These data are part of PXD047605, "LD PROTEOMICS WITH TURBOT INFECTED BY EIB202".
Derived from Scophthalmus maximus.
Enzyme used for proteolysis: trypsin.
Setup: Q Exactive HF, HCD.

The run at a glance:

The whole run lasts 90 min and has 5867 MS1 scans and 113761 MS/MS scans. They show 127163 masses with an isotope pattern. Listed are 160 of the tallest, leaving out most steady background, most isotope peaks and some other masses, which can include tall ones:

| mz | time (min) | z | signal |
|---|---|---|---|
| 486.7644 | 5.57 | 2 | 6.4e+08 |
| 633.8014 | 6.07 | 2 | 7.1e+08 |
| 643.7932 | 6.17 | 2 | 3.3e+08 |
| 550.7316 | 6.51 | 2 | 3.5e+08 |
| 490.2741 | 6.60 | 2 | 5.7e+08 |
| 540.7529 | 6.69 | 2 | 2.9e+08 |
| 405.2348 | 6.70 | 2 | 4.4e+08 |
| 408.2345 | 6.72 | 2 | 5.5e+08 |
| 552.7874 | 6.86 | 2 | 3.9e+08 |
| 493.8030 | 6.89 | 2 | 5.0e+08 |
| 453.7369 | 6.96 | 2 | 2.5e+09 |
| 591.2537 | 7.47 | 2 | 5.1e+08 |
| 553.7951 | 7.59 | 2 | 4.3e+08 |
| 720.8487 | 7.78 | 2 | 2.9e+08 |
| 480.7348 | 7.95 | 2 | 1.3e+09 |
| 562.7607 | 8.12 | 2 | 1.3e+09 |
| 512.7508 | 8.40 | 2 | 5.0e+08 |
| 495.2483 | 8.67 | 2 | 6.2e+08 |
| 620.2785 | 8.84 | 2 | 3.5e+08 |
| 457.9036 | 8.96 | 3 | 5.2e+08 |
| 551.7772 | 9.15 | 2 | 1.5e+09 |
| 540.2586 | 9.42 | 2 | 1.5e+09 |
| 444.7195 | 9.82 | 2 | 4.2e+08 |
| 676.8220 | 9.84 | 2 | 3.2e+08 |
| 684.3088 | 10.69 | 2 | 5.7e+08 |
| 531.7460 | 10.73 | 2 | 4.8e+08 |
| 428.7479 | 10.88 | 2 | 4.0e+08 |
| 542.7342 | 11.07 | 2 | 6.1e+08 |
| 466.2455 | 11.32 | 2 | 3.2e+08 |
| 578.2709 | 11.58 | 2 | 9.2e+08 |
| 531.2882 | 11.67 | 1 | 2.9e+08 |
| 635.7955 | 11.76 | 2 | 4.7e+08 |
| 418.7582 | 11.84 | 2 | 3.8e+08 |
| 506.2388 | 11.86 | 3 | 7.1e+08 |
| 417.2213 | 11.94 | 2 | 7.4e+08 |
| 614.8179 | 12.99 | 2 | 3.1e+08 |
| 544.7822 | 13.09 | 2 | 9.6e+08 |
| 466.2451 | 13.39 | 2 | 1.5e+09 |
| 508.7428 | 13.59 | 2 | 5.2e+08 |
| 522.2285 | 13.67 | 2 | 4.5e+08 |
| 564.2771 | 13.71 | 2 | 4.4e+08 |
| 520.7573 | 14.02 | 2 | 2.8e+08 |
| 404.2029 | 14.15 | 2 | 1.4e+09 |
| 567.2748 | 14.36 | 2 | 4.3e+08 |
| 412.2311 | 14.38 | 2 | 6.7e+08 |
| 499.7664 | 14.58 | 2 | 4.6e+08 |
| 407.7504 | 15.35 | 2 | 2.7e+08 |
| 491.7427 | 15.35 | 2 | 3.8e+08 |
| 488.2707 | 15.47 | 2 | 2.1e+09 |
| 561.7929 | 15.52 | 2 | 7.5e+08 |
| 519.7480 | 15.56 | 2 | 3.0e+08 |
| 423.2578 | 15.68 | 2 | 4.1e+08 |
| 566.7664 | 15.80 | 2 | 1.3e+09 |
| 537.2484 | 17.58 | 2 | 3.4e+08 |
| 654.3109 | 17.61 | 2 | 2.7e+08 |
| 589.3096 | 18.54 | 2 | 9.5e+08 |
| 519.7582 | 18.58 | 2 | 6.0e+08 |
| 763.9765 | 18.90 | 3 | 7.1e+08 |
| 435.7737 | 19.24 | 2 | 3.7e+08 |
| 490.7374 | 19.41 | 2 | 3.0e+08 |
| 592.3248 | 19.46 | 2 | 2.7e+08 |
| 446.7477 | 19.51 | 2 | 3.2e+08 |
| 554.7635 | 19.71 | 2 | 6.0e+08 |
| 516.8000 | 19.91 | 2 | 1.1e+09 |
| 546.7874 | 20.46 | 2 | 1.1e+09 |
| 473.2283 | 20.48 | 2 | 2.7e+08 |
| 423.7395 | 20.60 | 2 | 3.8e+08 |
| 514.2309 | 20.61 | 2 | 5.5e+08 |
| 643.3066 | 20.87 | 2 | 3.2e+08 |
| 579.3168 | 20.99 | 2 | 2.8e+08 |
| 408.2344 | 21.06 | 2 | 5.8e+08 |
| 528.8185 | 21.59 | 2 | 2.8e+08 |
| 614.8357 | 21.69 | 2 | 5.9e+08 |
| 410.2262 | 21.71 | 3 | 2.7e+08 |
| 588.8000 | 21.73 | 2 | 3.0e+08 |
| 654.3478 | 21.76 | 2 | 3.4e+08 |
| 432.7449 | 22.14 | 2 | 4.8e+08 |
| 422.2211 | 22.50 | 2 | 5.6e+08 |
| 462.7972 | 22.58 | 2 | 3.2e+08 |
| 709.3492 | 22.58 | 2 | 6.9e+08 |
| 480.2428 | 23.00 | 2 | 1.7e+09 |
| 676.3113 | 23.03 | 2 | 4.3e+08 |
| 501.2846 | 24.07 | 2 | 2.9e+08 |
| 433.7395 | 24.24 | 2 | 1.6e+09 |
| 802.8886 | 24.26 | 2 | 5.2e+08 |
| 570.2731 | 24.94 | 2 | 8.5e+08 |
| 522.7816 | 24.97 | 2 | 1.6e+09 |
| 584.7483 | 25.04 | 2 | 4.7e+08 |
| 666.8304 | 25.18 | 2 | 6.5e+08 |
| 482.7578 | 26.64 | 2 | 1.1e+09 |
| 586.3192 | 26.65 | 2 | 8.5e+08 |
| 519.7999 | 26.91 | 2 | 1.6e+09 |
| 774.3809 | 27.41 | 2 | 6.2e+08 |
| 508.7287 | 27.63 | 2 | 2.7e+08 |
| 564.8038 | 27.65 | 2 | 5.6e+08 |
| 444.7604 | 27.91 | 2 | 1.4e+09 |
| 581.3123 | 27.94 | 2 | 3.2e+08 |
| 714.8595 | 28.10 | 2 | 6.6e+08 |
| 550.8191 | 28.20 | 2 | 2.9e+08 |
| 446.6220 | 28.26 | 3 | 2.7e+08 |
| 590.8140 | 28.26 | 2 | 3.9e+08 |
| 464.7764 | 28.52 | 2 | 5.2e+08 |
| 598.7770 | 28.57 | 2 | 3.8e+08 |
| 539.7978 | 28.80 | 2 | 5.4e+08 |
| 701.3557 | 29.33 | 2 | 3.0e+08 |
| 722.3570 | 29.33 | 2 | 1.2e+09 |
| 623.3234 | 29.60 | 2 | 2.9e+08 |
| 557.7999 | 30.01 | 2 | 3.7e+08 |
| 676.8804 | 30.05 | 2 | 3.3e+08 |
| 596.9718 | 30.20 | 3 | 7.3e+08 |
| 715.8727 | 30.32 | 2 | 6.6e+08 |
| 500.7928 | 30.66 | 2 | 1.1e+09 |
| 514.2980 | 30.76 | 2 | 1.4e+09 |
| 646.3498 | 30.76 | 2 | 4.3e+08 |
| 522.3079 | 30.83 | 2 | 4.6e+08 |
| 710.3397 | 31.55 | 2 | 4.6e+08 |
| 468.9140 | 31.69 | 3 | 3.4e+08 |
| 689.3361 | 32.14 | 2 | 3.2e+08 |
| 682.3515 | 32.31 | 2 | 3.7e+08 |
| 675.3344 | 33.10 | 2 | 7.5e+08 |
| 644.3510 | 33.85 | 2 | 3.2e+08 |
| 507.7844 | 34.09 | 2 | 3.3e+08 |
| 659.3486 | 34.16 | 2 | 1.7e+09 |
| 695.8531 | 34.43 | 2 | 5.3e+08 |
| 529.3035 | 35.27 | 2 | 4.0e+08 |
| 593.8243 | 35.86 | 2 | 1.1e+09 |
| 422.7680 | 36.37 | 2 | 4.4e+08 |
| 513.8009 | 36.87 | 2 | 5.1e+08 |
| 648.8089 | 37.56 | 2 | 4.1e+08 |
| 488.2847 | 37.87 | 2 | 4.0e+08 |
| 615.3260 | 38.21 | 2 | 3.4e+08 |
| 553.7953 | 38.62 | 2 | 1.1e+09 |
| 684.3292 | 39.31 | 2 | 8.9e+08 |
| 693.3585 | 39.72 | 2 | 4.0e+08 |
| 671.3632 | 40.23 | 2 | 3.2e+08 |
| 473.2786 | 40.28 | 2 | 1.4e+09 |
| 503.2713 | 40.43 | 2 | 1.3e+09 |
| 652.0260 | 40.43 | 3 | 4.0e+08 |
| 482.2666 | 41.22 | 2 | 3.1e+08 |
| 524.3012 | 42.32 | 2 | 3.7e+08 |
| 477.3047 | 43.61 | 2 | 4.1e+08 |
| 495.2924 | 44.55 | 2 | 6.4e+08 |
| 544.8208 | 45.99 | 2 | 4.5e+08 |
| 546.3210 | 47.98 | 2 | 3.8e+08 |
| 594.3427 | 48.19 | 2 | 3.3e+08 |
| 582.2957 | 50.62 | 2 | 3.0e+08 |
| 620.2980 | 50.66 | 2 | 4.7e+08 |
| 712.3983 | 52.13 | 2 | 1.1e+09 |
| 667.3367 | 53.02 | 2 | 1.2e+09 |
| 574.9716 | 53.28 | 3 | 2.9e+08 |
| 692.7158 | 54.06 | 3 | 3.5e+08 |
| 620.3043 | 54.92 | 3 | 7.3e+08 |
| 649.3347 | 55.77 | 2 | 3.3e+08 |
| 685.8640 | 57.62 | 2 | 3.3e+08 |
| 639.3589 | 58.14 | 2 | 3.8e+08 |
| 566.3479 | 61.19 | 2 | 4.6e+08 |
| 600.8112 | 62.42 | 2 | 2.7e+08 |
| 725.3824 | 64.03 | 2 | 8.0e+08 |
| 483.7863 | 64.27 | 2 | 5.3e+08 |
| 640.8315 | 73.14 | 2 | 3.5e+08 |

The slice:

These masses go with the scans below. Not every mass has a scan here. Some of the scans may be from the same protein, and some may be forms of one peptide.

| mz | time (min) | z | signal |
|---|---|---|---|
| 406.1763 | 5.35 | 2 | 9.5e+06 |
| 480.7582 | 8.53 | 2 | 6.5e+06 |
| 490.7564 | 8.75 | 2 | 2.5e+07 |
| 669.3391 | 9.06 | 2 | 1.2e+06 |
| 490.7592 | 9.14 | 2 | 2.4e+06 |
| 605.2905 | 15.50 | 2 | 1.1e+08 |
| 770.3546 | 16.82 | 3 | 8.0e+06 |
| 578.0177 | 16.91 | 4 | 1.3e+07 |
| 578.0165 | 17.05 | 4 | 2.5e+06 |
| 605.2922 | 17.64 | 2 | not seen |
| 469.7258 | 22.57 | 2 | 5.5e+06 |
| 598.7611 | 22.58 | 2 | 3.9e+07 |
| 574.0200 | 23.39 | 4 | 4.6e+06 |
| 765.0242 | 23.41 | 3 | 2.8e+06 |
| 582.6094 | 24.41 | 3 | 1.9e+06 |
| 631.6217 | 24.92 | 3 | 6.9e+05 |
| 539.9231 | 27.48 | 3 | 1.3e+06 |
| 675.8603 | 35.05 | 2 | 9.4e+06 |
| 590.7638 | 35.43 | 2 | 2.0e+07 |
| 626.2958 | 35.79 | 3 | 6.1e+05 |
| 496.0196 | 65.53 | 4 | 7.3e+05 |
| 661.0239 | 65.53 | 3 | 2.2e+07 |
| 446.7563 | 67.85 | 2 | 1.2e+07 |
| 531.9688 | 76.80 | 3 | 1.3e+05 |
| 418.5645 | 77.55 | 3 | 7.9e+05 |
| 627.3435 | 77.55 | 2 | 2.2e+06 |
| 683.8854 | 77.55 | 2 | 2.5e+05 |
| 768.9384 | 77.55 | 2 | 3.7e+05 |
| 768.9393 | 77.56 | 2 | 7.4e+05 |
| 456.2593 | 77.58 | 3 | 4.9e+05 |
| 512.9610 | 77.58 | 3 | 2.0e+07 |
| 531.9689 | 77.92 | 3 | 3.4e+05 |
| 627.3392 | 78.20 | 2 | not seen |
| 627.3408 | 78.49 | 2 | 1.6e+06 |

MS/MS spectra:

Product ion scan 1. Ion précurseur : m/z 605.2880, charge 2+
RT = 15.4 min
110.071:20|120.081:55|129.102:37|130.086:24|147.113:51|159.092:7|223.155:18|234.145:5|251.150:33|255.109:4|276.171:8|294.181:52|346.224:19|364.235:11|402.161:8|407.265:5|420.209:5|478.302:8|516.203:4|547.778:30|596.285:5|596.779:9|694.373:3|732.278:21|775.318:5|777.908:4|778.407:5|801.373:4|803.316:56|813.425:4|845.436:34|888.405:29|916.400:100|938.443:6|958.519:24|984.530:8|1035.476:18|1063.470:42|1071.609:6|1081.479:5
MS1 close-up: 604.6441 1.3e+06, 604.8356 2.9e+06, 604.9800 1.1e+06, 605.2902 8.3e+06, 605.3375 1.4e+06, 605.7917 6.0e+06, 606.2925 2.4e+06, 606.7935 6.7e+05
Interpretation: DRDESEALFK (prob. 90%)
Peak identities: 147.113 (y1), 294.181 (y2), 407.265 (y3), 478.302 (y4), 694.373 (y6), 938.443 (y8), 547.778 (y9²⁺), 516.203 (b4), 732.278 (b6), 803.316 (b7), 402.161 (b7²⁺), 916.400 (b8), 1063.470 (b9), 129.102 (y1-H2O), 130.086 (y1-NH3), 276.171 (y2-H2O), 255.109 (b2-NH3), 775.318 (a7), 888.405 (a8), 1035.476 (a9), 596.285 (precursor-H2O²⁺), 596.779 (precursor-NH3²⁺), 120.081 (Imm-F)
Another precursor seems to contribute: HLLPSAAVGESK (2+), giving 234.145 (y2), 251.150 (b2), 364.235 (b3), 420.209 (y4), 845.436 (y9), 958.519 (y10), 1071.609 (y11)

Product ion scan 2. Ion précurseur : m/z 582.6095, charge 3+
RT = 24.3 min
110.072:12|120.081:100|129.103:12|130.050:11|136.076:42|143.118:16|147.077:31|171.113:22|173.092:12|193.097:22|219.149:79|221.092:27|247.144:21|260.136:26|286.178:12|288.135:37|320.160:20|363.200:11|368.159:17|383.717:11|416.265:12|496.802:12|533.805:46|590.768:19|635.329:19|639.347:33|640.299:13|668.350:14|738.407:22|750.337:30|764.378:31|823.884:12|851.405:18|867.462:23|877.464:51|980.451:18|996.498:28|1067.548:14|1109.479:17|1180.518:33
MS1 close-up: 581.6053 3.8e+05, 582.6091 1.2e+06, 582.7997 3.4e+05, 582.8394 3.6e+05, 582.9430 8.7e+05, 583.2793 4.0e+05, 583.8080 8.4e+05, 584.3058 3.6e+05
Interpretation: VFGYVAEESEHHTLQ (prob. 99%)
Peak identities: 147.077 (y1), 635.329 (y5), 764.378 (y6), 851.405 (y7), 980.451 (y8), 1109.479 (y9), 1180.518 (y10), 590.768 (y10²⁺), 640.299 (y11²⁺), 750.337 (y13²⁺), 823.884 (y14²⁺), 247.144 (b2), 130.050 (y1-NH3), 219.149 (a2), 143.118 (internal-VA-CO), 171.113 (internal-VA), 193.097 (internal-GY-CO), 221.092 (internal-GY), 320.160 (internal-GYV), 368.159 (internal-FGY), 110.072 (Imm-H), 120.081 (Imm-F), 136.076 (Imm-Y)

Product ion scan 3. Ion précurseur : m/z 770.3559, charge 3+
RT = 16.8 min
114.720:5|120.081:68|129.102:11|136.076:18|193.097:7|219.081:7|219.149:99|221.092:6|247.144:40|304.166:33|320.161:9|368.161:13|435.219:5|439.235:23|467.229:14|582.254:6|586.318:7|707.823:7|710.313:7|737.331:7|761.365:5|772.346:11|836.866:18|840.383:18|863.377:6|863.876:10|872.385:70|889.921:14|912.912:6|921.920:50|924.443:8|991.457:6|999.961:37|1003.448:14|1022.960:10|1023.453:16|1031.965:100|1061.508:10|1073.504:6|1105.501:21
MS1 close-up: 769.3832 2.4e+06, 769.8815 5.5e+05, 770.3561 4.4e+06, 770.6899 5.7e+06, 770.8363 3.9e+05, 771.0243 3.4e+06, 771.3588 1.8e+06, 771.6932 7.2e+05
Against scan 2, this peptide measures about 563.24 Da heavier. Recurring here: scan 2's b2. Shifted by that mass, divided by the ion's charge: that scan's y1 to 710.313 (y6 here), y10²⁺ to 872.385 (y15²⁺ here), y11²⁺ to 921.920 (y16²⁺ here), y13²⁺ to 1031.965 (y18²⁺ here), y14²⁺ to 1105.501 (y19²⁺ here).
Interpretation: VFGYVAEESEHHTLQM(+15.99)SSNK (prob. 99%)
Peak identities: 435.219 (y4), 582.254 (y5), 710.313 (y6), 924.443 (y8), 1061.508 (y9), 707.823 (y12²⁺), 772.346 (y13²⁺), 836.866 (y14²⁺), 872.385 (y15²⁺), 921.920 (y16²⁺), 1003.448 (y17²⁺), 1031.965 (y18²⁺), 1105.501 (y19²⁺), 737.331 (y19³⁺), 247.144 (b2), 304.166 (b3), 467.229 (b4), 129.102 (y1-H2O), 840.383 (y15-CH4SO²⁺), 863.377 (y15-H2O²⁺), 863.876 (y15-NH3²⁺), 889.921 (y16-CH4SO²⁺), 912.912 (y16-H2O²⁺), 999.961 (y18-CH4SO²⁺), 1022.960 (y18-H2O²⁺), 1023.453 (y18-NH3²⁺), 219.149 (a2), 439.235 (a4), 193.097 (internal-GY-CO), 221.092 (internal-GY), 320.161 (internal-GYV), 368.161 (internal-FGY), 120.081 (Imm-F), 136.076 (Imm-Y)

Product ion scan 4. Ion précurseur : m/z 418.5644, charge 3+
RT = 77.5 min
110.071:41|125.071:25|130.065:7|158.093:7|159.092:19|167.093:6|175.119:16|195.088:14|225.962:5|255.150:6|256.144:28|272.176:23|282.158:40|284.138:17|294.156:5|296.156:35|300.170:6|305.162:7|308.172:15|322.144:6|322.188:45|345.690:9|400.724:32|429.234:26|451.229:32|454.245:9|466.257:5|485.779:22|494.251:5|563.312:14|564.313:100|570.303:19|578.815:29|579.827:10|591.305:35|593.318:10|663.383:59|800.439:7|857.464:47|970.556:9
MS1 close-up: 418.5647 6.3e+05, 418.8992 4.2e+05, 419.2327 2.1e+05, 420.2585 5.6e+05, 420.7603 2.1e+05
Interpretation: PWLGHVLEFR (prob. 99%)
Peak identities: 175.119 (y1), 322.188 (y2), 451.229 (y3), 564.313 (y4), 663.383 (y5), 800.439 (y6), 400.724 (y6²⁺), 857.464 (y7), 429.234 (y7²⁺), 970.556 (y8), 485.779 (y8²⁺), 578.815 (y9²⁺), 284.138 (b2), 454.245 (b4), 591.305 (b5), 296.156 (b5²⁺), 345.690 (b6²⁺), 158.093 (y1-NH3), 305.162 (y2-NH3), 570.303 (y9-NH3²⁺), 256.144 (a2), 563.312 (a5), 167.093 (internal-GH-CO), 195.088 (internal-GH), 272.176 (internal-WL-CO), 294.156 (internal-GHV), 300.170 (internal-WL), 308.172 (internal-LGH), 494.251 (internal-WLGH), 110.071 (Imm-H), 159.092 (Imm-W)

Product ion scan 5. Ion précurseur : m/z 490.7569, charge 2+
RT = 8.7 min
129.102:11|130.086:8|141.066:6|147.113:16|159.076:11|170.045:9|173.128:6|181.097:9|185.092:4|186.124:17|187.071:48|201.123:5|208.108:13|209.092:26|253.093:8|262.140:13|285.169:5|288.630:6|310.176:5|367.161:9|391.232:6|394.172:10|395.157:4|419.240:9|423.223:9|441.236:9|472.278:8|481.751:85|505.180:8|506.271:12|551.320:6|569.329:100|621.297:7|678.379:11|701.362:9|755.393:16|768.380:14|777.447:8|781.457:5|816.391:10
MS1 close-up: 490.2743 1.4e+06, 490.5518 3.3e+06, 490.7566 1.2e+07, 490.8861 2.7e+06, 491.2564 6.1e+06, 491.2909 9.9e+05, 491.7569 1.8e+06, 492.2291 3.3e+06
Interpretation: QPGEPPLDK (prob. 99%)
Peak identities: 147.113 (y1), 262.140 (y2), 472.278 (y4), 569.329 (y5), 285.169 (y5²⁺), 755.393 (y7), 129.102 (y1-H2O), 130.086 (y1-NH3), 551.320 (y5-H2O), 208.108 (b2-H2O), 209.092 (b2-NH3), 394.172 (b4-H2O), 395.157 (b4-NH3), 701.362 (b7-H2O), 816.391 (b8-H2O), 481.751 (precursor-H2O²⁺), 159.076 (internal-GE-CO), 187.071 (internal-GE), 423.223 (internal-PPLD)

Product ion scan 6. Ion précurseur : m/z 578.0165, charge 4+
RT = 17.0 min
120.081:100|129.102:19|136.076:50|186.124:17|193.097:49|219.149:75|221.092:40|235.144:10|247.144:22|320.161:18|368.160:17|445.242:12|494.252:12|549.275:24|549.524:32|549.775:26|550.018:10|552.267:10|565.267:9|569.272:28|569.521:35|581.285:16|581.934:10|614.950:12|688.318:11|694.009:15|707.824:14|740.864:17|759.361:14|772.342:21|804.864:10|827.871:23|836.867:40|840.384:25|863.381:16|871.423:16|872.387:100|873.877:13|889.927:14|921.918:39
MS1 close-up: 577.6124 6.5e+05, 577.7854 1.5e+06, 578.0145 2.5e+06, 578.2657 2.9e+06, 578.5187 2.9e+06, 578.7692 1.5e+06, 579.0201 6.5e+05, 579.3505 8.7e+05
Same neutral mass as scan 3, at another charge and at about the same time. The peaks in common include that scan's b2, y12²⁺, y13²⁺, y14²⁺, y15²⁺ and y16²⁺.
Interpretation: VFGYVAEESEHHTLQM(+15.99)SSNK (prob. 90%)
Peak identities: 707.824 (y12²⁺), 772.342 (y13²⁺), 836.867 (y14²⁺), 872.387 (y15²⁺), 581.934 (y15³⁺), 921.918 (y16²⁺), 614.950 (y16³⁺), 688.318 (y18³⁺), 247.144 (b2), 129.102 (y1-H2O), 804.864 (y14-CH4SO²⁺), 827.871 (y14-H2O²⁺), 840.384 (y15-CH4SO²⁺), 863.381 (y15-H2O²⁺), 889.927 (y16-CH4SO²⁺), 219.149 (a2), 193.097 (internal-GY-CO), 221.092 (internal-GY), 320.161 (internal-GYV), 368.160 (internal-FGY), 120.081 (Imm-F), 136.076 (Imm-Y)

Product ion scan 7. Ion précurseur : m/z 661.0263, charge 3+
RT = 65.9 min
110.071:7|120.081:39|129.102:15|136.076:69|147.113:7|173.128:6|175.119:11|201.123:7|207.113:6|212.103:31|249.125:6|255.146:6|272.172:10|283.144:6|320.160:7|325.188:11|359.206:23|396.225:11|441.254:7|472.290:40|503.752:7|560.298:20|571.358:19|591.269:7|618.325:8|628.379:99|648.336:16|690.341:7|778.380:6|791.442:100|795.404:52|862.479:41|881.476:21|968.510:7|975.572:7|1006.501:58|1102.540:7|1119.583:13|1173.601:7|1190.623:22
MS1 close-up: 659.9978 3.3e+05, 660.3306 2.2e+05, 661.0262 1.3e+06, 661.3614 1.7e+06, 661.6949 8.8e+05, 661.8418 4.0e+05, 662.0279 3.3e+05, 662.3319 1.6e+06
Interpretation: KYDQLFPNLAYGVLSPR (prob. 99%)
Peak identities: 175.119 (y1), 272.172 (y2), 359.206 (y3), 472.290 (y4), 571.358 (y5), 628.379 (y6), 791.442 (y7), 396.225 (y7²⁺), 862.479 (y8), 975.572 (y9), 618.325 (y16³⁺), 648.336 (b5), 795.404 (b6), 1006.501 (b8), 503.752 (b8²⁺), 1119.583 (b9), 560.298 (b9²⁺), 1190.623 (b10), 255.146 (y2-NH3), 778.380 (b6-NH3), 1173.601 (b10-NH3), 173.128 (internal-LS-CO), 201.123 (internal-LS), 212.103 (internal-PN), 320.160 (internal-YGV), 325.188 (internal-PNL), 120.081 (Imm-F), 136.076 (Imm-Y)

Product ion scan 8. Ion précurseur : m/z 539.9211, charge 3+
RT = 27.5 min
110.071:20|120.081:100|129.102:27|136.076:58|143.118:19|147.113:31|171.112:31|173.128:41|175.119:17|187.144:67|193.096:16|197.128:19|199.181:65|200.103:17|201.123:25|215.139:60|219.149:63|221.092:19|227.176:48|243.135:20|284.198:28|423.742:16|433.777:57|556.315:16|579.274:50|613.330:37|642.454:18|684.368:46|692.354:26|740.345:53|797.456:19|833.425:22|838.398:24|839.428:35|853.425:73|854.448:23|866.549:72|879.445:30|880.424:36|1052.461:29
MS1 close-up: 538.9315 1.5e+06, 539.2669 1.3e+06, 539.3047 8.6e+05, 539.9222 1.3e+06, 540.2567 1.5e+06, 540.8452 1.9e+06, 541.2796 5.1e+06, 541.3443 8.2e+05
Interpretation: VFGYVAEESEHHTL (prob. 60%)
Peak identities: 1052.461 (y9), 215.139 (y2-H2O), 219.149 (a2), 110.071 (Imm-H), 120.081 (Imm-F), 136.076 (Imm-Y)

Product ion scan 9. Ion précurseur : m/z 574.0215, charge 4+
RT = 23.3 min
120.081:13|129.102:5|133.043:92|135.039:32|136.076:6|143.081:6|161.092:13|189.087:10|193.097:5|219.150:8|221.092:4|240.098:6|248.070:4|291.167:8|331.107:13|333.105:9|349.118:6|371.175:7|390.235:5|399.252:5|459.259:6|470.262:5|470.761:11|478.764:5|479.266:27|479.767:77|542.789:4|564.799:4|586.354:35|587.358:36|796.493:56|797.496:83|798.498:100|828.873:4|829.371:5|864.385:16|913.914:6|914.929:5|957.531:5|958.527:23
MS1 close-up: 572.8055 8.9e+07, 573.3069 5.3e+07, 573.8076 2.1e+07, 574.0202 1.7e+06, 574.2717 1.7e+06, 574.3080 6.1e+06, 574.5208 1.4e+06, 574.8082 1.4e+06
Relative to scan 6, the neutral mass is about 15.98 Da lighter. Moved by the same mass, divided by the ion's charge: scan 6's y14²⁺ to 828.873, y15²⁺ to 864.385, y16²⁺ to 913.914.
Interpretation: VFGYVAEESEHHTLQMSSNK (prob. 60%)
Peak identities: 828.873 (y14²⁺), 864.385 (y15²⁺), 913.914 (y16²⁺), 129.102 (y1-H2O), 219.150 (a2), 120.081 (Imm-F), 136.076 (Imm-Y), 829.371 (y14²⁺+i)
Another precursor seems to contribute: TSC(+57.02)PIPVVSGK (2+), giving 189.087 (b2), 291.167 (y3), 349.118 (b3), 390.235 (y4), 586.354 (y6), 796.493 (y8)

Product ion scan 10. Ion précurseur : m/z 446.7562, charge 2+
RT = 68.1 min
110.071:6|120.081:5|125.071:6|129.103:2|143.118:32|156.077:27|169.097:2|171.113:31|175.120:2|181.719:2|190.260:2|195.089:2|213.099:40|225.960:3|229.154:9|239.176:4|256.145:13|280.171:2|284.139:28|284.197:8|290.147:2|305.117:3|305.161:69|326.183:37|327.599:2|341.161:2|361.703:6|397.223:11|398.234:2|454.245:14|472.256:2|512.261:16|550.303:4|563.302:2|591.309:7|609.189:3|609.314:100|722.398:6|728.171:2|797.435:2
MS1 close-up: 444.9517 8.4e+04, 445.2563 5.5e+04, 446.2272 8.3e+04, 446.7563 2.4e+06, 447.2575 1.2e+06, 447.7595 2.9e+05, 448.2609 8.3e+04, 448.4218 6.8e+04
Interpretation: GLIPWLGH (prob. 99%)
Peak identities: 156.077 (y1), 213.099 (y2), 326.183 (y3), 512.261 (y4), 609.314 (y5), 305.161 (y5²⁺), 722.398 (y6), 361.703 (y6²⁺), 171.113 (b2), 284.197 (b3), 195.089 (y2-H2O), 143.118 (a2), 256.145 (internal-PW-CO), 284.139 (internal-PW), 397.223 (internal-IPW), 454.245 (internal-PWLG), 110.071 (Imm-H)

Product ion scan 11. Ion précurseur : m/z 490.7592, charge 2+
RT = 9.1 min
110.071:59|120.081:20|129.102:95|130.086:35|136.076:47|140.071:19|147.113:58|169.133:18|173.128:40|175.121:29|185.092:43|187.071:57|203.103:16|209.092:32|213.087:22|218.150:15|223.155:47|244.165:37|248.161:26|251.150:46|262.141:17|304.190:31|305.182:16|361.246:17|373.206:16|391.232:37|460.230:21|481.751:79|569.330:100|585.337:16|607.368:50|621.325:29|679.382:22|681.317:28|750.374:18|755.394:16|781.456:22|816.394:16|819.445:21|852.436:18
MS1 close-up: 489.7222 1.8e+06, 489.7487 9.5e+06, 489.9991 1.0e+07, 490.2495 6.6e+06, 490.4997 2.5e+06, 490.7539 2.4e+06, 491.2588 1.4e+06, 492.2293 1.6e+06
The same precursor as scan 5 and at about the same time. The peaks in common include scan 5's y1, y2, y5 and y7.
Interpretation: QPGEPPLDK (prob. 90%)
Peak identities: 147.113 (y1), 262.141 (y2), 569.330 (y5), 755.394 (y7), 129.102 (y1-H2O), 130.086 (y1-NH3), 209.092 (b2-NH3), 816.394 (b8-H2O), 481.751 (precursor-H2O²⁺)

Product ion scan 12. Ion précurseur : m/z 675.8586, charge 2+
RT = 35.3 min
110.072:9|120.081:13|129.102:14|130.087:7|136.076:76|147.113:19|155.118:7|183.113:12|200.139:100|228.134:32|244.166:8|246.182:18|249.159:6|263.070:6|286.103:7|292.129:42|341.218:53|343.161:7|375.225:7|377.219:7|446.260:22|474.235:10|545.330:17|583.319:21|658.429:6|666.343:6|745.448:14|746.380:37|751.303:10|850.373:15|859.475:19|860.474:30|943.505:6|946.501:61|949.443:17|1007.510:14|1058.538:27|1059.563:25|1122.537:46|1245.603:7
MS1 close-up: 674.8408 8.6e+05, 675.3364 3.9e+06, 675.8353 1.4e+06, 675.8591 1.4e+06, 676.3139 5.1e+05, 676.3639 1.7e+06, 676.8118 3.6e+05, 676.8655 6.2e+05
Interpretation: AGYLSLYGNAPPK (prob. 99%)
Peak identities: 147.113 (y1), 244.166 (y2), 341.218 (y3), 583.319 (y6), 746.380 (y7), 859.475 (y8), 946.501 (y9), 292.129 (b3), 129.102 (y1-H2O), 130.087 (y1-NH3), 474.235 (b5-H2O), 136.076 (Imm-Y)
Another precursor seems to contribute: NLDM(+15.99)DSIVAEVK (2+), giving 228.134 (b2), 246.182 (y2), 343.161 (b3), 375.225 (y3), 446.260 (y4), 545.330 (y5), 745.448 (y7), 860.474 (y8), 1007.510 (y9), 1122.537 (y10)

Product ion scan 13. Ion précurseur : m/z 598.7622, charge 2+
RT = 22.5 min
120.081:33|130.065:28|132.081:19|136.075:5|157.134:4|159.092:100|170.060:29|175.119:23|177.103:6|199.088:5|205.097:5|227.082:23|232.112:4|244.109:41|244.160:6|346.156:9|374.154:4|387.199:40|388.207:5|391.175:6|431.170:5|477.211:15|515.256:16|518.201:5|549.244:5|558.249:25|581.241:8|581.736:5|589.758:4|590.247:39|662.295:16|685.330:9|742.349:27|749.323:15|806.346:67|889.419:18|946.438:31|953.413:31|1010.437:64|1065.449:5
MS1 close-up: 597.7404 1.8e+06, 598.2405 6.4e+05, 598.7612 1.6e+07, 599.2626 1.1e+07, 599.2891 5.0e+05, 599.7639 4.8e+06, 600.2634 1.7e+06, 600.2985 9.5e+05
Interpretation: WGFGSM(+15.99)QPDR (prob. 99%)
Peak identities: 175.119 (y1), 387.199 (y3), 515.256 (y4), 662.295 (y5), 749.323 (y6), 806.346 (y7), 953.413 (y8), 477.211 (y8²⁺), 1010.437 (y9), 244.109 (b2), 391.175 (b3), 685.330 (y6-CH4SO), 742.349 (y7-CH4SO), 889.419 (y8-CH4SO), 946.438 (y9-CH4SO), 589.758 (precursor-H2O²⁺), 590.247 (precursor-NH3²⁺), 177.103 (internal-GF-CO), 205.097 (internal-GF), 120.081 (Imm-F), 159.092 (Imm-W)

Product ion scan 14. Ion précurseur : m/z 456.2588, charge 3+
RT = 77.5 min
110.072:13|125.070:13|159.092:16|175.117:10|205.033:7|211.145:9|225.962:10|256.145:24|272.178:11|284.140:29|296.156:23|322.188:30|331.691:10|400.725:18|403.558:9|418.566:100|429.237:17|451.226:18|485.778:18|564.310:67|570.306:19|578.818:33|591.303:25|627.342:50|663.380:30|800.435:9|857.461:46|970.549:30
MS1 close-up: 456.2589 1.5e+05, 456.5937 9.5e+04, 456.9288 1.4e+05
Against scan 4, the neutral mass is about 113.08 Da heavier. The two peak together, so the shorter may have broken off the longer in the ion source. Shared peaks include that scan's y5, y6, y6²⁺, y7, y7²⁺, y8, y8²⁺ and y9²⁺.
Interpretation: IPWLGHVLEFR (prob. 99%)
Peak identities: 175.117 (y1), 322.188 (y2), 451.226 (y3), 564.310 (y4), 663.380 (y5), 800.435 (y6), 400.725 (y6²⁺), 857.461 (y7), 429.237 (y7²⁺), 970.549 (y8), 485.778 (y8²⁺), 578.818 (y9²⁺), 627.342 (y10²⁺), 418.566 (y10³⁺), 211.145 (b2), 570.306 (y9-NH3²⁺), 256.145 (internal-PW-CO), 284.140 (internal-PW), 591.303 (internal-PWLGH), 110.072 (Imm-H), 159.092 (Imm-W)

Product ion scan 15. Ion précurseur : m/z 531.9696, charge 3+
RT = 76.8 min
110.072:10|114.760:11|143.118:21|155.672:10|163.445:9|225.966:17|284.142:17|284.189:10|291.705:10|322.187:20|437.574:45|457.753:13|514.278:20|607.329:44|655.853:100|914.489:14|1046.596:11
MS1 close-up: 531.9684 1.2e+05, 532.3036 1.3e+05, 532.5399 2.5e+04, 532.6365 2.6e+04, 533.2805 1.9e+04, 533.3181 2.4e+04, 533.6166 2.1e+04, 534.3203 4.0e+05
Interpretation: GLIPWLGH(+57.02)VLEFR (prob. 30%); else GLIPWLGHVLE(+57.02)FR (prob. 5%)
Too few site-determining ions to place the modification firmly.
Peak identities (first sequence): 322.187 (y2), 914.489 (y7), 457.753 (y7²⁺), 514.278 (y8²⁺), 607.329 (y9²⁺), 655.853 (y10²⁺), 437.574 (y10³⁺), 143.118 (a2), 110.072 (Imm-H)

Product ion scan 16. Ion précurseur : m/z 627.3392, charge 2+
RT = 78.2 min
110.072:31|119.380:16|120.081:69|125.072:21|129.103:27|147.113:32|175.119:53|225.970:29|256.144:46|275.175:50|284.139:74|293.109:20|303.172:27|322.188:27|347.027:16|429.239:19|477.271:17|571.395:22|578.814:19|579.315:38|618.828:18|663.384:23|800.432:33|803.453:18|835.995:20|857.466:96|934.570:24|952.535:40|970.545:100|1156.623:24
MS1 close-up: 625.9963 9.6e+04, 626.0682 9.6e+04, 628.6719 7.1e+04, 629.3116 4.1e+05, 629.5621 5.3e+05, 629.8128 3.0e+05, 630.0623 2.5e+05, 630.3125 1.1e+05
The same neutral mass as scan 4, at another charge. The peaks in common include scan 4's y1, y2, y5, y6, y7, y7²⁺, y8 and y9²⁺.
Interpretation: PWLGHVLEFR (prob. 90%)
Peak identities: 175.119 (y1), 322.188 (y2), 663.384 (y5), 800.432 (y6), 857.466 (y7), 429.239 (y7²⁺), 970.545 (y8), 1156.623 (y9), 578.814 (y9²⁺), 284.139 (b2), 803.453 (b7), 952.535 (y8-H2O), 477.271 (y8-NH3²⁺), 256.144 (a2), 618.828 (precursor-NH3²⁺), 110.072 (Imm-H), 120.081 (Imm-F)

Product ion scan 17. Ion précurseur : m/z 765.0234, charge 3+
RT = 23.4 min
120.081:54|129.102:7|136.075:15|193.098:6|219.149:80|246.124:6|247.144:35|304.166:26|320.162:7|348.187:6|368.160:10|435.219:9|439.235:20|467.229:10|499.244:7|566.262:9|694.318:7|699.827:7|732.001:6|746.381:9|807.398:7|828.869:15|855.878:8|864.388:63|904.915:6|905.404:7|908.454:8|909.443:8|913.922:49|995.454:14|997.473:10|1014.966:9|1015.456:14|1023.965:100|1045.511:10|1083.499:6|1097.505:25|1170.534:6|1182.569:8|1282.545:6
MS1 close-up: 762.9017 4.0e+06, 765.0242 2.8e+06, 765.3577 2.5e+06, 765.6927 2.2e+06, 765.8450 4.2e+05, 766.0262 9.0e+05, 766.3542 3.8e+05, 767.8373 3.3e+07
Compared with scan 6, this peptide measures about 15.99 Da lighter. The peaks in common include that scan's b2. Shifted by that mass, divided by the ion's charge: scan 6's y12²⁺ to 699.827, y14²⁺ to 828.869, y16²⁺ to 913.922.
Interpretation: VFGYVAEESEHHTLQMSSNK (prob. 99%)
Peak identities: 348.187 (y3), 435.219 (y4), 566.262 (y5), 694.318 (y6), 807.398 (y7), 908.454 (y8), 1045.511 (y9), 1182.569 (y10), 699.827 (y12²⁺), 828.869 (y14²⁺), 913.922 (y16²⁺), 995.454 (y17²⁺), 1023.965 (y18²⁺), 1097.505 (y19²⁺), 732.001 (y19³⁺), 247.144 (b2), 304.166 (b3), 467.229 (b4), 129.102 (y1-H2O), 904.915 (y16-H2O²⁺), 905.404 (y16-NH3²⁺), 1014.966 (y18-H2O²⁺), 1015.456 (y18-NH3²⁺), 219.149 (a2), 439.235 (a4), 320.162 (internal-GYV), 368.160 (internal-FGY), 120.081 (Imm-F), 136.075 (Imm-Y)

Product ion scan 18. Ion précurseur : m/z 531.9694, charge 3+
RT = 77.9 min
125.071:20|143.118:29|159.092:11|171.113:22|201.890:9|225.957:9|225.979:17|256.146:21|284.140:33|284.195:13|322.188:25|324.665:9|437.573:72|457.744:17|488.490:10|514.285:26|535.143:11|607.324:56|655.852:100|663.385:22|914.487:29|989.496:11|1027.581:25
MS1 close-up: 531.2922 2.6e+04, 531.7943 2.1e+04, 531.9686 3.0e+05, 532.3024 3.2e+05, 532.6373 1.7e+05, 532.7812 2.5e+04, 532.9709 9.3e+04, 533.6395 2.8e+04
Relative to scan 14, this peptide measures about 227.13 Da heavier. Shared peaks include that scan's y2 and y5. Moved by the same mass, divided by the ion's charge: that scan's y6 to 1027.581 (y8 here), y6²⁺ to 514.285 (y8²⁺ here).
Interpretation: GLIPWLGH(+57.02)VLEFR (prob. 70%)
Peak identities: 322.188 (y2), 663.385 (y5), 914.487 (y7), 457.744 (y7²⁺), 1027.581 (y8), 514.285 (y8²⁺), 607.324 (y9²⁺), 655.852 (y10²⁺), 437.573 (y10³⁺), 171.113 (b2), 284.195 (b3), 143.118 (a2), 256.146 (internal-PW-CO), 284.140 (internal-PW), 159.092 (Imm-W)

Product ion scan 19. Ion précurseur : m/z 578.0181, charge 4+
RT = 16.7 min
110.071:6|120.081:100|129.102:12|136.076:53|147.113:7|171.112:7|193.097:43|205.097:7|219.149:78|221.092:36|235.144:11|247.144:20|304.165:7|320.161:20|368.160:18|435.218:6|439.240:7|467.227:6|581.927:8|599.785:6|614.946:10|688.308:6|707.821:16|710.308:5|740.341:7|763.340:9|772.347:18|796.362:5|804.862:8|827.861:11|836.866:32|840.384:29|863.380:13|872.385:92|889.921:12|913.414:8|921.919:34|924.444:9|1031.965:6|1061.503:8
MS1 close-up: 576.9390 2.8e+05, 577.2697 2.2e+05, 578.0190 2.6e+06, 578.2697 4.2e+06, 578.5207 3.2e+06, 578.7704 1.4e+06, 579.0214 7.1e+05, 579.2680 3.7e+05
The same neutral mass as scan 3, at another charge and at about the same time. The peaks in common include that scan's y8, y9, y12²⁺, y13²⁺, y14²⁺, y15²⁺, y16²⁺ and y18²⁺.
Interpretation: VFGYVAEESEHHTLQM(+15.99)SSNK (prob. 99%)
Peak identities: 147.113 (y1), 435.218 (y4), 710.308 (y6), 924.444 (y8), 1061.503 (y9), 599.785 (y10²⁺), 707.821 (y12²⁺), 772.347 (y13²⁺), 836.866 (y14²⁺), 872.385 (y15²⁺), 581.927 (y15³⁺), 921.919 (y16²⁺), 614.946 (y16³⁺), 1031.965 (y18²⁺), 688.308 (y18³⁺), 247.144 (b2), 304.165 (b3), 467.227 (b4), 129.102 (y1-H2O), 740.341 (y13-CH4SO²⁺), 763.340 (y13-H2O²⁺), 804.862 (y14-CH4SO²⁺), 827.861 (y14-H2O²⁺), 840.384 (y15-CH4SO²⁺), 863.380 (y15-H2O²⁺), 889.921 (y16-CH4SO²⁺), 913.414 (y16-NH3²⁺), 219.149 (a2), 171.112 (internal-VA), 193.097 (internal-GY-CO), 205.097 (internal-FG), 221.092 (internal-GY), 320.161 (internal-GYV), 368.160 (internal-FGY), 110.071 (Imm-H), 120.081 (Imm-F), 136.076 (Imm-Y)

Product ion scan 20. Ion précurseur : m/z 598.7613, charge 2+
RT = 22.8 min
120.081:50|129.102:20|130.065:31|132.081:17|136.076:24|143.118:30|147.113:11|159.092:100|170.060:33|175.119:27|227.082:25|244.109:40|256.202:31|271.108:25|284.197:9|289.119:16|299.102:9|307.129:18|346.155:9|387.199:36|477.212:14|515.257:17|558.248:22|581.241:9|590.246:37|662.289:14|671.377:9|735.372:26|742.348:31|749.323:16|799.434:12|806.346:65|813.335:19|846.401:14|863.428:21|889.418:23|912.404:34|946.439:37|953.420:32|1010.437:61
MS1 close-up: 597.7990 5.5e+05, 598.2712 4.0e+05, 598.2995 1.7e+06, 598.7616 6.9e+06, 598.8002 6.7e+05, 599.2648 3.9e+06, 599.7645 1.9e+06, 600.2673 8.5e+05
Same precursor as scan 13 and at about the same time. The peaks in common include that scan's y3, y4, y5, y6, y7, y8, y8²⁺ and y9.
Interpretation: WGFGSM(+15.99)QPDR (prob. 99%)
Peak identities: 175.119 (y1), 387.199 (y3), 515.257 (y4), 662.289 (y5), 749.323 (y6), 806.346 (y7), 953.420 (y8), 477.212 (y8²⁺), 1010.437 (y9), 244.109 (b2), 742.348 (y7-CH4SO), 889.418 (y8-CH4SO), 946.439 (y9-CH4SO), 590.246 (precursor-NH3²⁺), 120.081 (Imm-F), 159.092 (Imm-W)

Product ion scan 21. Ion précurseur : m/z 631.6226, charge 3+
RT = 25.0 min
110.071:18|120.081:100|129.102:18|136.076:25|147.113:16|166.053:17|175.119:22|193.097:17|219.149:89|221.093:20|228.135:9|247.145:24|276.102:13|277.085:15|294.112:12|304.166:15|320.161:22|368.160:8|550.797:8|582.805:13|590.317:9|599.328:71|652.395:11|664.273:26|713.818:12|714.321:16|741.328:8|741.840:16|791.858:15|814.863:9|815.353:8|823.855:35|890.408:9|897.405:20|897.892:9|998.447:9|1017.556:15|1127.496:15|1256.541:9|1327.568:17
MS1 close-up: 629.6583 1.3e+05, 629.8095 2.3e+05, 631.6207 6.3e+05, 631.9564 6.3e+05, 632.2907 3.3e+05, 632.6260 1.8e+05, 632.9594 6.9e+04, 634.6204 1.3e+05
Against scan 19, the neutral mass is about 416.20 Da lighter. The peaks in common include scan 19's b2 and b3. Moved by the same mass, divided by the ion's charge: scan 19's y6 to 294.112 (y2 here), y15²⁺ to 664.273 (y11²⁺ here), y16²⁺ to 713.818 (y12²⁺ here), y18²⁺ to 823.855 (y14²⁺ here).
Interpretation: VFGYVAEESEHHTLQM(+15.99) (prob. 99%)
Peak identities: 166.053 (y1), 294.112 (y2), 998.447 (y8), 1127.496 (y9), 1256.541 (y10), 1327.568 (y11), 664.273 (y11²⁺), 713.818 (y12²⁺), 823.855 (y14²⁺), 897.405 (y15²⁺), 247.145 (b2), 304.166 (b3), 276.102 (y2-H2O), 277.085 (y2-NH3), 791.858 (y14-CH4SO²⁺), 814.863 (y14-H2O²⁺), 815.353 (y14-NH3²⁺), 219.149 (a2), 193.097 (internal-GY-CO), 221.093 (internal-GY), 320.161 (internal-GYV), 368.160 (internal-FGY), 110.071 (Imm-H), 120.081 (Imm-F), 136.076 (Imm-Y), 714.321 (y12²⁺+i)

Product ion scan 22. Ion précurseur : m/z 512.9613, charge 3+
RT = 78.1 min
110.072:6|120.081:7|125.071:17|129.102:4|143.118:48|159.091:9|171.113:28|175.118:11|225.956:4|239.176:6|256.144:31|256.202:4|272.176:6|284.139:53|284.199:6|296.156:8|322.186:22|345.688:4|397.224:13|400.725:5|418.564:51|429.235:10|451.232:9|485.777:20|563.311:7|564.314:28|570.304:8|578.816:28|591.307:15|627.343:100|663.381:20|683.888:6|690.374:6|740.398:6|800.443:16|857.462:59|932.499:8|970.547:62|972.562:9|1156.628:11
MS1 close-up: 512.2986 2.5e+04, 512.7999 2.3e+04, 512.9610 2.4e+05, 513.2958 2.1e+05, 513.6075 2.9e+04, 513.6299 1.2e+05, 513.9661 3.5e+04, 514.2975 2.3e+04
Relative to scan 14, the neutral mass is about 170.11 Da heavier. The two peak together, so the shorter may have broken off the longer in the ion source. Recurring here: that scan's y6²⁺, y7, y7²⁺, y8, y8²⁺, y9²⁺, y10²⁺ and y10³⁺.
Interpretation: GLIPWLGHVLEFR (prob. 99%)
Peak identities: 175.118 (y1), 322.186 (y2), 451.232 (y3), 564.314 (y4), 663.381 (y5), 800.443 (y6), 400.725 (y6²⁺), 857.462 (y7), 429.235 (y7²⁺), 970.547 (y8), 485.777 (y8²⁺), 1156.628 (y9), 578.816 (y9²⁺), 627.343 (y10²⁺), 418.564 (y10³⁺), 683.888 (y11²⁺), 171.113 (b2), 284.199 (b3), 570.304 (y9-NH3²⁺), 143.118 (a2), 256.202 (a3), 256.144 (internal-PW-CO), 284.139 (internal-PW), 397.224 (internal-IPW), 591.307 (internal-PWLGH), 690.374 (internal-PWLGHV), 110.072 (Imm-H), 120.081 (Imm-F), 159.091 (Imm-W)

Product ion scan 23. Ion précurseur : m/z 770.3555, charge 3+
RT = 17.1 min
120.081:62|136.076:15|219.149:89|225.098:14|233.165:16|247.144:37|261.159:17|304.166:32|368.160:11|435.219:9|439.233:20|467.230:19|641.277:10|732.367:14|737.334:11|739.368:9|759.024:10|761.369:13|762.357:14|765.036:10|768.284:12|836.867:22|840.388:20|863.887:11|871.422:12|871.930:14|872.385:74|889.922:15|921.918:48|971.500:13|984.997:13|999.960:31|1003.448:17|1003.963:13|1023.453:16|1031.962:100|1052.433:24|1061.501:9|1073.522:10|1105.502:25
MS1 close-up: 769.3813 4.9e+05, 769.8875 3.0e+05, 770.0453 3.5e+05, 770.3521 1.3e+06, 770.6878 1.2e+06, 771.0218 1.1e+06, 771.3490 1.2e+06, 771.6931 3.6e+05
The same precursor as scan 3 and at about the same time. The peaks in common include scan 3's y9, y14²⁺, y15²⁺, y16²⁺, y17²⁺, y18²⁺, y19²⁺ and y19³⁺.
Interpretation: VFGYVAEESEHHTLQM(+15.99)SSNK (prob. 90%)
Peak identities: 261.159 (y2), 435.219 (y4), 1061.501 (y9), 836.867 (y14²⁺), 872.385 (y15²⁺), 921.918 (y16²⁺), 1003.448 (y17²⁺), 1031.962 (y18²⁺), 1105.502 (y19²⁺), 737.334 (y19³⁺), 247.144 (b2), 304.166 (b3), 467.230 (b4), 840.388 (y15-CH4SO²⁺), 889.922 (y16-CH4SO²⁺), 999.960 (y18-CH4SO²⁺), 1023.453 (y18-NH3²⁺), 219.149 (a2), 439.233 (a4), 368.160 (internal-FGY), 120.081 (Imm-F), 136.076 (Imm-Y)

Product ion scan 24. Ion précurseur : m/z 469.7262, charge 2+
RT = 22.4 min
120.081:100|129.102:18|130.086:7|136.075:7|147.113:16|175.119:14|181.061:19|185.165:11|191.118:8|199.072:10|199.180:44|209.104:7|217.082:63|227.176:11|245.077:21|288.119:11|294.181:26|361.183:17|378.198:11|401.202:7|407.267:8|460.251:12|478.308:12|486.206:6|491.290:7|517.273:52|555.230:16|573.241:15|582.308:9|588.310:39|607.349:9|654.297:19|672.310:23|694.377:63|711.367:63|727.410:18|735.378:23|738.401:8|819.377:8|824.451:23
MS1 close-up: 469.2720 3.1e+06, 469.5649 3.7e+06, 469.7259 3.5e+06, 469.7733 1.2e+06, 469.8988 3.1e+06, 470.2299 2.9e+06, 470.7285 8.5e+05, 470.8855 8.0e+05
Compared with scan 1, this peptide measures about 271.12 Da lighter. Recurring here: that scan's y1, y2, y3, y4 and y6. Shifted by that mass: scan 1's b4 to 245.077 (b2 here).
Interpretation: DESEALFK (prob. 99%)
Peak identities: 147.113 (y1), 294.181 (y2), 407.267 (y3), 478.308 (y4), 607.349 (y5), 694.377 (y6), 245.077 (b2), 129.102 (y1-H2O), 130.086 (y1-NH3), 217.082 (a2), 288.119 (internal-SEA), 401.202 (internal-SEAL), 120.081 (Imm-F)

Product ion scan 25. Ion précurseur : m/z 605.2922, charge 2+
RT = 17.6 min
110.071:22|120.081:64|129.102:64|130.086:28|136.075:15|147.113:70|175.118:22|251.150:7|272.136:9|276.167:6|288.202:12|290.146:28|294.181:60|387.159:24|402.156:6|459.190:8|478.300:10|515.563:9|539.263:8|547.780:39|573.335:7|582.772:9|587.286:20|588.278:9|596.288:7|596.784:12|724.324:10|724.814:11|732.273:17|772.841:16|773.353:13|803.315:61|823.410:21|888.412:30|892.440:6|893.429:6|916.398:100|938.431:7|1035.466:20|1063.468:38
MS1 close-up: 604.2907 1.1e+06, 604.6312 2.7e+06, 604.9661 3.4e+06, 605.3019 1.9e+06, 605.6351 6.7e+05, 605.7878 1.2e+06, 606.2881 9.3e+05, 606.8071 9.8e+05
Same precursor as scan 1, but 2 min later. Shared peaks include scan 1's b7²⁺, b8, b9, y1, y2, y4, y8 and y9²⁺.
Interpretation: DRDESEALFK (prob. 99%)
Peak identities: 147.113 (y1), 294.181 (y2), 478.300 (y4), 823.410 (y7), 938.431 (y8), 547.780 (y9²⁺), 272.136 (b2), 387.159 (b3), 732.273 (b6), 803.315 (b7), 402.156 (b7²⁺), 916.398 (b8), 1063.468 (b9), 129.102 (y1-H2O), 130.086 (y1-NH3), 539.263 (y9-NH3²⁺), 1035.466 (a9), 596.288 (precursor-H2O²⁺), 596.784 (precursor-NH3²⁺), 120.081 (Imm-F)

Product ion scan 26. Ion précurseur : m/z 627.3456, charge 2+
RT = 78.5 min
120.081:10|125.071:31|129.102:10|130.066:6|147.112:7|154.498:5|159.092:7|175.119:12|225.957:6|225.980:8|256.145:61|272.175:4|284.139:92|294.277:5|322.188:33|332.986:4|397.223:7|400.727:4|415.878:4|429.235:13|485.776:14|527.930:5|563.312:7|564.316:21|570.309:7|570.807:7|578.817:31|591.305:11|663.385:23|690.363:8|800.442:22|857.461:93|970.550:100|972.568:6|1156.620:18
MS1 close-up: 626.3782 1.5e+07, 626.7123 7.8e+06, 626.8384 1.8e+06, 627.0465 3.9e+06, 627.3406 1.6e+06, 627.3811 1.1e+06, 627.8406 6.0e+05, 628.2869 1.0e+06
Same neutral mass as scan 4, at another charge. Shared peaks include that scan's y5, y6, y6²⁺, y7, y7²⁺, y8, y8²⁺ and y9²⁺.
Interpretation: PWLGHVLEFR (prob. 99%)
Peak identities: 175.119 (y1), 322.188 (y2), 564.316 (y4), 663.385 (y5), 800.442 (y6), 400.727 (y6²⁺), 857.461 (y7), 429.235 (y7²⁺), 970.550 (y8), 485.776 (y8²⁺), 1156.620 (y9), 578.817 (y9²⁺), 284.139 (b2), 397.223 (b3), 591.305 (b5), 690.363 (b6), 570.309 (y9-NH3²⁺), 256.145 (a2), 563.312 (a5), 120.081 (Imm-F), 159.092 (Imm-W), 570.807 (y9-NH3²⁺+i)

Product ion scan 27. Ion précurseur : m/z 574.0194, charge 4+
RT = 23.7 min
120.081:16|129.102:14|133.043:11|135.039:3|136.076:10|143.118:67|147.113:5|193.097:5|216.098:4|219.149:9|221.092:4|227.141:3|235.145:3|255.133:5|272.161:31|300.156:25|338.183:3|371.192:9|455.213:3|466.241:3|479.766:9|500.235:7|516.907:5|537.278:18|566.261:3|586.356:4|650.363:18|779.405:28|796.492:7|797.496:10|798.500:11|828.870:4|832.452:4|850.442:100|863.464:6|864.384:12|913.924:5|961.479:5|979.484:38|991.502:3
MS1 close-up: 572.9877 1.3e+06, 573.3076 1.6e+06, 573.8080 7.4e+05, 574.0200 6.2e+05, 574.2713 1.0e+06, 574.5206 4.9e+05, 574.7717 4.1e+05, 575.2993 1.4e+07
Same neutral mass as scan 17, in a different charge state and at about the same time. Recurring here: scan 17's y5, y14²⁺ and y16²⁺.
Interpretation: VFGYVAEESEHHTLQMSSNK (prob. 90%)
Peak identities: 147.113 (y1), 566.261 (y5), 828.870 (y14²⁺), 864.384 (y15²⁺), 913.924 (y16²⁺), 129.102 (y1-H2O), 219.149 (a2), 120.081 (Imm-F), 136.076 (Imm-Y)

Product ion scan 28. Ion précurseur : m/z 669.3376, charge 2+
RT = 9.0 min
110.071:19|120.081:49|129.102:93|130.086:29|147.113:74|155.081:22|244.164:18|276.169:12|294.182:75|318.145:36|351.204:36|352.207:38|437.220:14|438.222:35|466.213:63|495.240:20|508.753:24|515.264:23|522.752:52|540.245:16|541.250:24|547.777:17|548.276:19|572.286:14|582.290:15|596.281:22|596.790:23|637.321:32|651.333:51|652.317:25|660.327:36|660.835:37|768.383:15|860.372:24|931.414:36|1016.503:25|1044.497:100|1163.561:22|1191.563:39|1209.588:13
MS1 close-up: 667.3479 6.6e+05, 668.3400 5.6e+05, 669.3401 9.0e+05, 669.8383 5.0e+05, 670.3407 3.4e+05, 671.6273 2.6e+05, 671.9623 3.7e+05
Compared with scan 25, this peptide measures about 128.09 Da heavier. Recurring here: that scan's y1, y2 and y9²⁺. Moved by the same mass, divided by the ion's charge: that scan's b6 to 860.372 (b7 here), b7 to 931.414 (b8 here), b7²⁺ to 466.213 (b8²⁺ here), b8 to 1044.497 (b9 here), b9 to 1191.563 (b10 here).
Interpretation: KDRDESEALFK (prob. 99%)
Peak identities: 147.113 (y1), 294.182 (y2), 547.777 (y9²⁺), 1209.588 (y10), 515.264 (b4), 860.372 (b7), 931.414 (b8), 466.213 (b8²⁺), 1044.497 (b9), 522.752 (b9²⁺), 1191.563 (b10), 596.281 (b10²⁺), 129.102 (y1-H2O), 130.086 (y1-NH3), 276.169 (y2-H2O), 1016.503 (a9), 660.327 (precursor-H2O²⁺), 660.835 (precursor-NH3²⁺), 120.081 (Imm-F), 548.276 (y9²⁺+i)

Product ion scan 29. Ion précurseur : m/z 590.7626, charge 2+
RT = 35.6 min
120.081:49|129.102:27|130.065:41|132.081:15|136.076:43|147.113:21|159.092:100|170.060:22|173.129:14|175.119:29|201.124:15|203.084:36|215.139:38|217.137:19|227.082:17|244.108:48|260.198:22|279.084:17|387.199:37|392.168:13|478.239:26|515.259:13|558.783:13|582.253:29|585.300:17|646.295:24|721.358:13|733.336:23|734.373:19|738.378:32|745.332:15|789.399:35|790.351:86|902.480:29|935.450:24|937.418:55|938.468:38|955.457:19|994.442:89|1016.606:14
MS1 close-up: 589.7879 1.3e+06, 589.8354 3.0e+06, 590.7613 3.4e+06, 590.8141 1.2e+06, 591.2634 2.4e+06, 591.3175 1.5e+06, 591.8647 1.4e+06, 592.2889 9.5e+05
Relative to scan 20, this peptide measures about 16.00 Da lighter. Shared peaks include scan 20's b2, y1, y3 and y4. Moved by the same mass: that scan's y5 to 646.295, y6 to 733.336, y7 to 790.351, y8 to 937.418, y9 to 994.442.
Interpretation: WGFGSMQPDR (prob. 99%)
Peak identities: 175.119 (y1), 387.199 (y3), 515.259 (y4), 646.295 (y5), 733.336 (y6), 790.351 (y7), 937.418 (y8), 994.442 (y9), 244.108 (b2), 582.253 (precursor-NH3²⁺), 120.081 (Imm-F), 159.092 (Imm-W)

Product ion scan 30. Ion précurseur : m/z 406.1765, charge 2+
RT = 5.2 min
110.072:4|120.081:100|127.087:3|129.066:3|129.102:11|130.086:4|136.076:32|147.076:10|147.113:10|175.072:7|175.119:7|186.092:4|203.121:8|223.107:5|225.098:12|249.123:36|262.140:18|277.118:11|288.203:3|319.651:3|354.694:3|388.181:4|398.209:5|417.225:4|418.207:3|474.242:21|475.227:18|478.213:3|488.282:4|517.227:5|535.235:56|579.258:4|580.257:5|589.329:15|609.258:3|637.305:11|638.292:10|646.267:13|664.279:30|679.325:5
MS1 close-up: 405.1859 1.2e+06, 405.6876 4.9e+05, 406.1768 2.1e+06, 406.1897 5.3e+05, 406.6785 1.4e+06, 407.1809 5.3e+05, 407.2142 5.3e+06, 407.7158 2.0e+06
Interpretation: FEGSEDK (prob. 99%)
Peak identities: 147.113 (y1), 262.140 (y2), 478.213 (y4), 535.235 (y5), 664.279 (y6), 277.118 (b2), 129.102 (y1-H2O), 130.086 (y1-NH3), 517.227 (y5-H2O), 646.267 (y6-H2O), 249.123 (a2), 120.081 (Imm-F)

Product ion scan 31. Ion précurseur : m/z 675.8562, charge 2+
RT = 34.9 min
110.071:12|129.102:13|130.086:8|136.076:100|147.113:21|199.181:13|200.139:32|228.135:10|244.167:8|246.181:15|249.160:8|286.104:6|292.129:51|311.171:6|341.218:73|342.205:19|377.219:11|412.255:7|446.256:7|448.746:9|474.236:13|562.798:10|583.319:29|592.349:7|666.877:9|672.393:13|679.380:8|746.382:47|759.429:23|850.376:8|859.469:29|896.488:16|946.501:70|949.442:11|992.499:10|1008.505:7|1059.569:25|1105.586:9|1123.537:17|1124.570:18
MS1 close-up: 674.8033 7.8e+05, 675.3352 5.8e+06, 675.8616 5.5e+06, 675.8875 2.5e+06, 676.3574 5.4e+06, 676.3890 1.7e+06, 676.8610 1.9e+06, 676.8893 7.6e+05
The same precursor as scan 12 and at about the same time. The peaks in common include that scan's b3, y1, y2, y3, y6, y7, y8 and y9.
Interpretation: AGYLSLYGNAPPK (prob. 99%)
Peak identities: 147.113 (y1), 244.167 (y2), 341.218 (y3), 412.255 (y4), 583.319 (y6), 746.382 (y7), 859.469 (y8), 946.501 (y9), 292.129 (b3), 129.102 (y1-H2O), 130.086 (y1-NH3), 474.236 (b5-H2O), 136.076 (Imm-Y)

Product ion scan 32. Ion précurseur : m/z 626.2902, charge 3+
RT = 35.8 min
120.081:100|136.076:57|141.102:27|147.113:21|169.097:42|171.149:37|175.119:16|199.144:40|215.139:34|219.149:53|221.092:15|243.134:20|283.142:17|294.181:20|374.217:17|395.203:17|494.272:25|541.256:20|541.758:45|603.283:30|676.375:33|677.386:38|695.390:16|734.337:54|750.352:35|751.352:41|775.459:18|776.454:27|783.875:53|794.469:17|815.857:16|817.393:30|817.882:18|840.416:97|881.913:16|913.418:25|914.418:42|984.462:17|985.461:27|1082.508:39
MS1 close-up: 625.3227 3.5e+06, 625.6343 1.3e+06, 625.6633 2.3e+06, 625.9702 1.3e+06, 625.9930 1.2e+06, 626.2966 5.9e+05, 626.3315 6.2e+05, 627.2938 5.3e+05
Interpretation: VFGYVAEESEHHTLQM (prob. 60%); else GGRGGFGVEHC(+57.02)EEEKTK (prob. 5%)
More than one peptide fits the precursor and some of the fragments.
Peak identities (first sequence): 815.857 (y14²⁺), 219.149 (a2), 120.081 (Imm-F), 136.076 (Imm-Y)

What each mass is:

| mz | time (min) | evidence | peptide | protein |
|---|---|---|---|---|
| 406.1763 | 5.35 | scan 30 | FEGSEDK | Uncharacterized protein (A0A6A4TL87) |
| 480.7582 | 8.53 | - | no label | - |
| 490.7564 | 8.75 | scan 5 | QPGEPPLDK | Uncharacterized protein (A0A6A4TL87) |
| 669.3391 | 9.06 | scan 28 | KDRDESEALFK | Uncharacterized protein (A0A6A4TL87) |
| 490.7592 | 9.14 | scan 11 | QPGEPPLDK | Uncharacterized protein (A0A6A4TL87) |
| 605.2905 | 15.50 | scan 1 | DRDESEALFK | Uncharacterized protein (A0A6A4TL87) |
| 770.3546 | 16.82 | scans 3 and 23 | VFGYVAEESEHHTLQM(+15.99)SSNK | Uncharacterized protein (A0A6A4TL87) |
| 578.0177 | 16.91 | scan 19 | VFGYVAEESEHHTLQM(+15.99)SSNK | Uncharacterized protein (A0A6A4TL87) |
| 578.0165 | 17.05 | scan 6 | VFGYVAEESEHHTLQM(+15.99)SSNK | Uncharacterized protein (A0A6A4TL87) |
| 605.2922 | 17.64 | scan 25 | DRDESEALFK | Uncharacterized protein (A0A6A4TL87) |
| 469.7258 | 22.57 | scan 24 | DESEALFK | Uncharacterized protein (A0A6A4TL87) |
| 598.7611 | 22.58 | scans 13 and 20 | WGFGSM(+15.99)QPDR | a variant or close relative of Uncharacterized protein (A0A6A4TL87) |
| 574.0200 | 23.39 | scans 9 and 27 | VFGYVAEESEHHTLQMSSNK | Uncharacterized protein (A0A6A4TL87) |
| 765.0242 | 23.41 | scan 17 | VFGYVAEESEHHTLQMSSNK | Uncharacterized protein (A0A6A4TL87) |
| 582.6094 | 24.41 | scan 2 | VFGYVAEESEHHTLQ | Uncharacterized protein (A0A6A4TL87) |
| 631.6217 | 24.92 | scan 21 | VFGYVAEESEHHTLQM(+15.99) | Uncharacterized protein (A0A6A4TL87) |
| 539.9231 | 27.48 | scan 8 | VFGYVAEESEHHTL (uncertain) | Uncharacterized protein (A0A6A4TL87), if the peptide is right |
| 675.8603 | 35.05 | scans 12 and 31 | AGYLSLYGNAPPK | Uncharacterized protein (A0A6A4TL87) |
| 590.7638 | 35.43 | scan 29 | WGFGSMQPDR | a variant or close relative of Uncharacterized protein (A0A6A4TL87) |
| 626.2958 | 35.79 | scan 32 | VFGYVAEESEHHTLQM (uncertain) | Uncharacterized protein (A0A6A4TL87), if the peptide is right |
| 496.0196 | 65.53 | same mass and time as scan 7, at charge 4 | KYDQLFPNLAYGVLSPR | Uncharacterized protein (A0A6A4TL87) |
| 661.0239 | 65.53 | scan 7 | KYDQLFPNLAYGVLSPR | Uncharacterized protein (A0A6A4TL87) |
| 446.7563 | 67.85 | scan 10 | GLIPWLGH | Uncharacterized protein (A0A6A4TL87) |
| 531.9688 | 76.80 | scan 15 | GLIPWLGH(+57.02)VLEFR (only a guess) | Uncharacterized protein (A0A6A4TL87), if the peptide is right |
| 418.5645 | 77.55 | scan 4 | PWLGHVLEFR | Uncharacterized protein (A0A6A4TL87) |
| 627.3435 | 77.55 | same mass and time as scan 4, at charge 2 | PWLGHVLEFR | Uncharacterized protein (A0A6A4TL87) |
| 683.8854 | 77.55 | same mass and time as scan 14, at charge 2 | IPWLGHVLEFR | Uncharacterized protein (A0A6A4TL87) |
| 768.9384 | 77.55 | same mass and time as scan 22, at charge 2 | GLIPWLGHVLEFR | Uncharacterized protein (A0A6A4TL87) |
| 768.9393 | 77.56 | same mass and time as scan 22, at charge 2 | GLIPWLGHVLEFR | Uncharacterized protein (A0A6A4TL87) |
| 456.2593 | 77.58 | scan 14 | IPWLGHVLEFR | Uncharacterized protein (A0A6A4TL87) |
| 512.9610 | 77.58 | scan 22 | GLIPWLGHVLEFR | Uncharacterized protein (A0A6A4TL87) |
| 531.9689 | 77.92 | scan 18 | GLIPWLGH(+57.02)VLEFR (uncertain) | Uncharacterized protein (A0A6A4TL87), if the peptide is right |
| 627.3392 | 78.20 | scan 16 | PWLGHVLEFR | Uncharacterized protein (A0A6A4TL87) |
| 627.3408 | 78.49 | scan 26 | PWLGHVLEFR | Uncharacterized protein (A0A6A4TL87) |

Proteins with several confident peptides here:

- Scans 1, 2, 3, 4, 5, 6, 7, 10, 11, 12, 13, 14, 16, 17, 19, 20, 21, 22, 23, 24, 25, 26, 27, 28, 29, 30 and 31: 15 peptides of Uncharacterized protein (F2P81_000476, A0A6A4TL87) or of its close relatives. Scans 8, 9, 15, 18 and 32 may belong here too.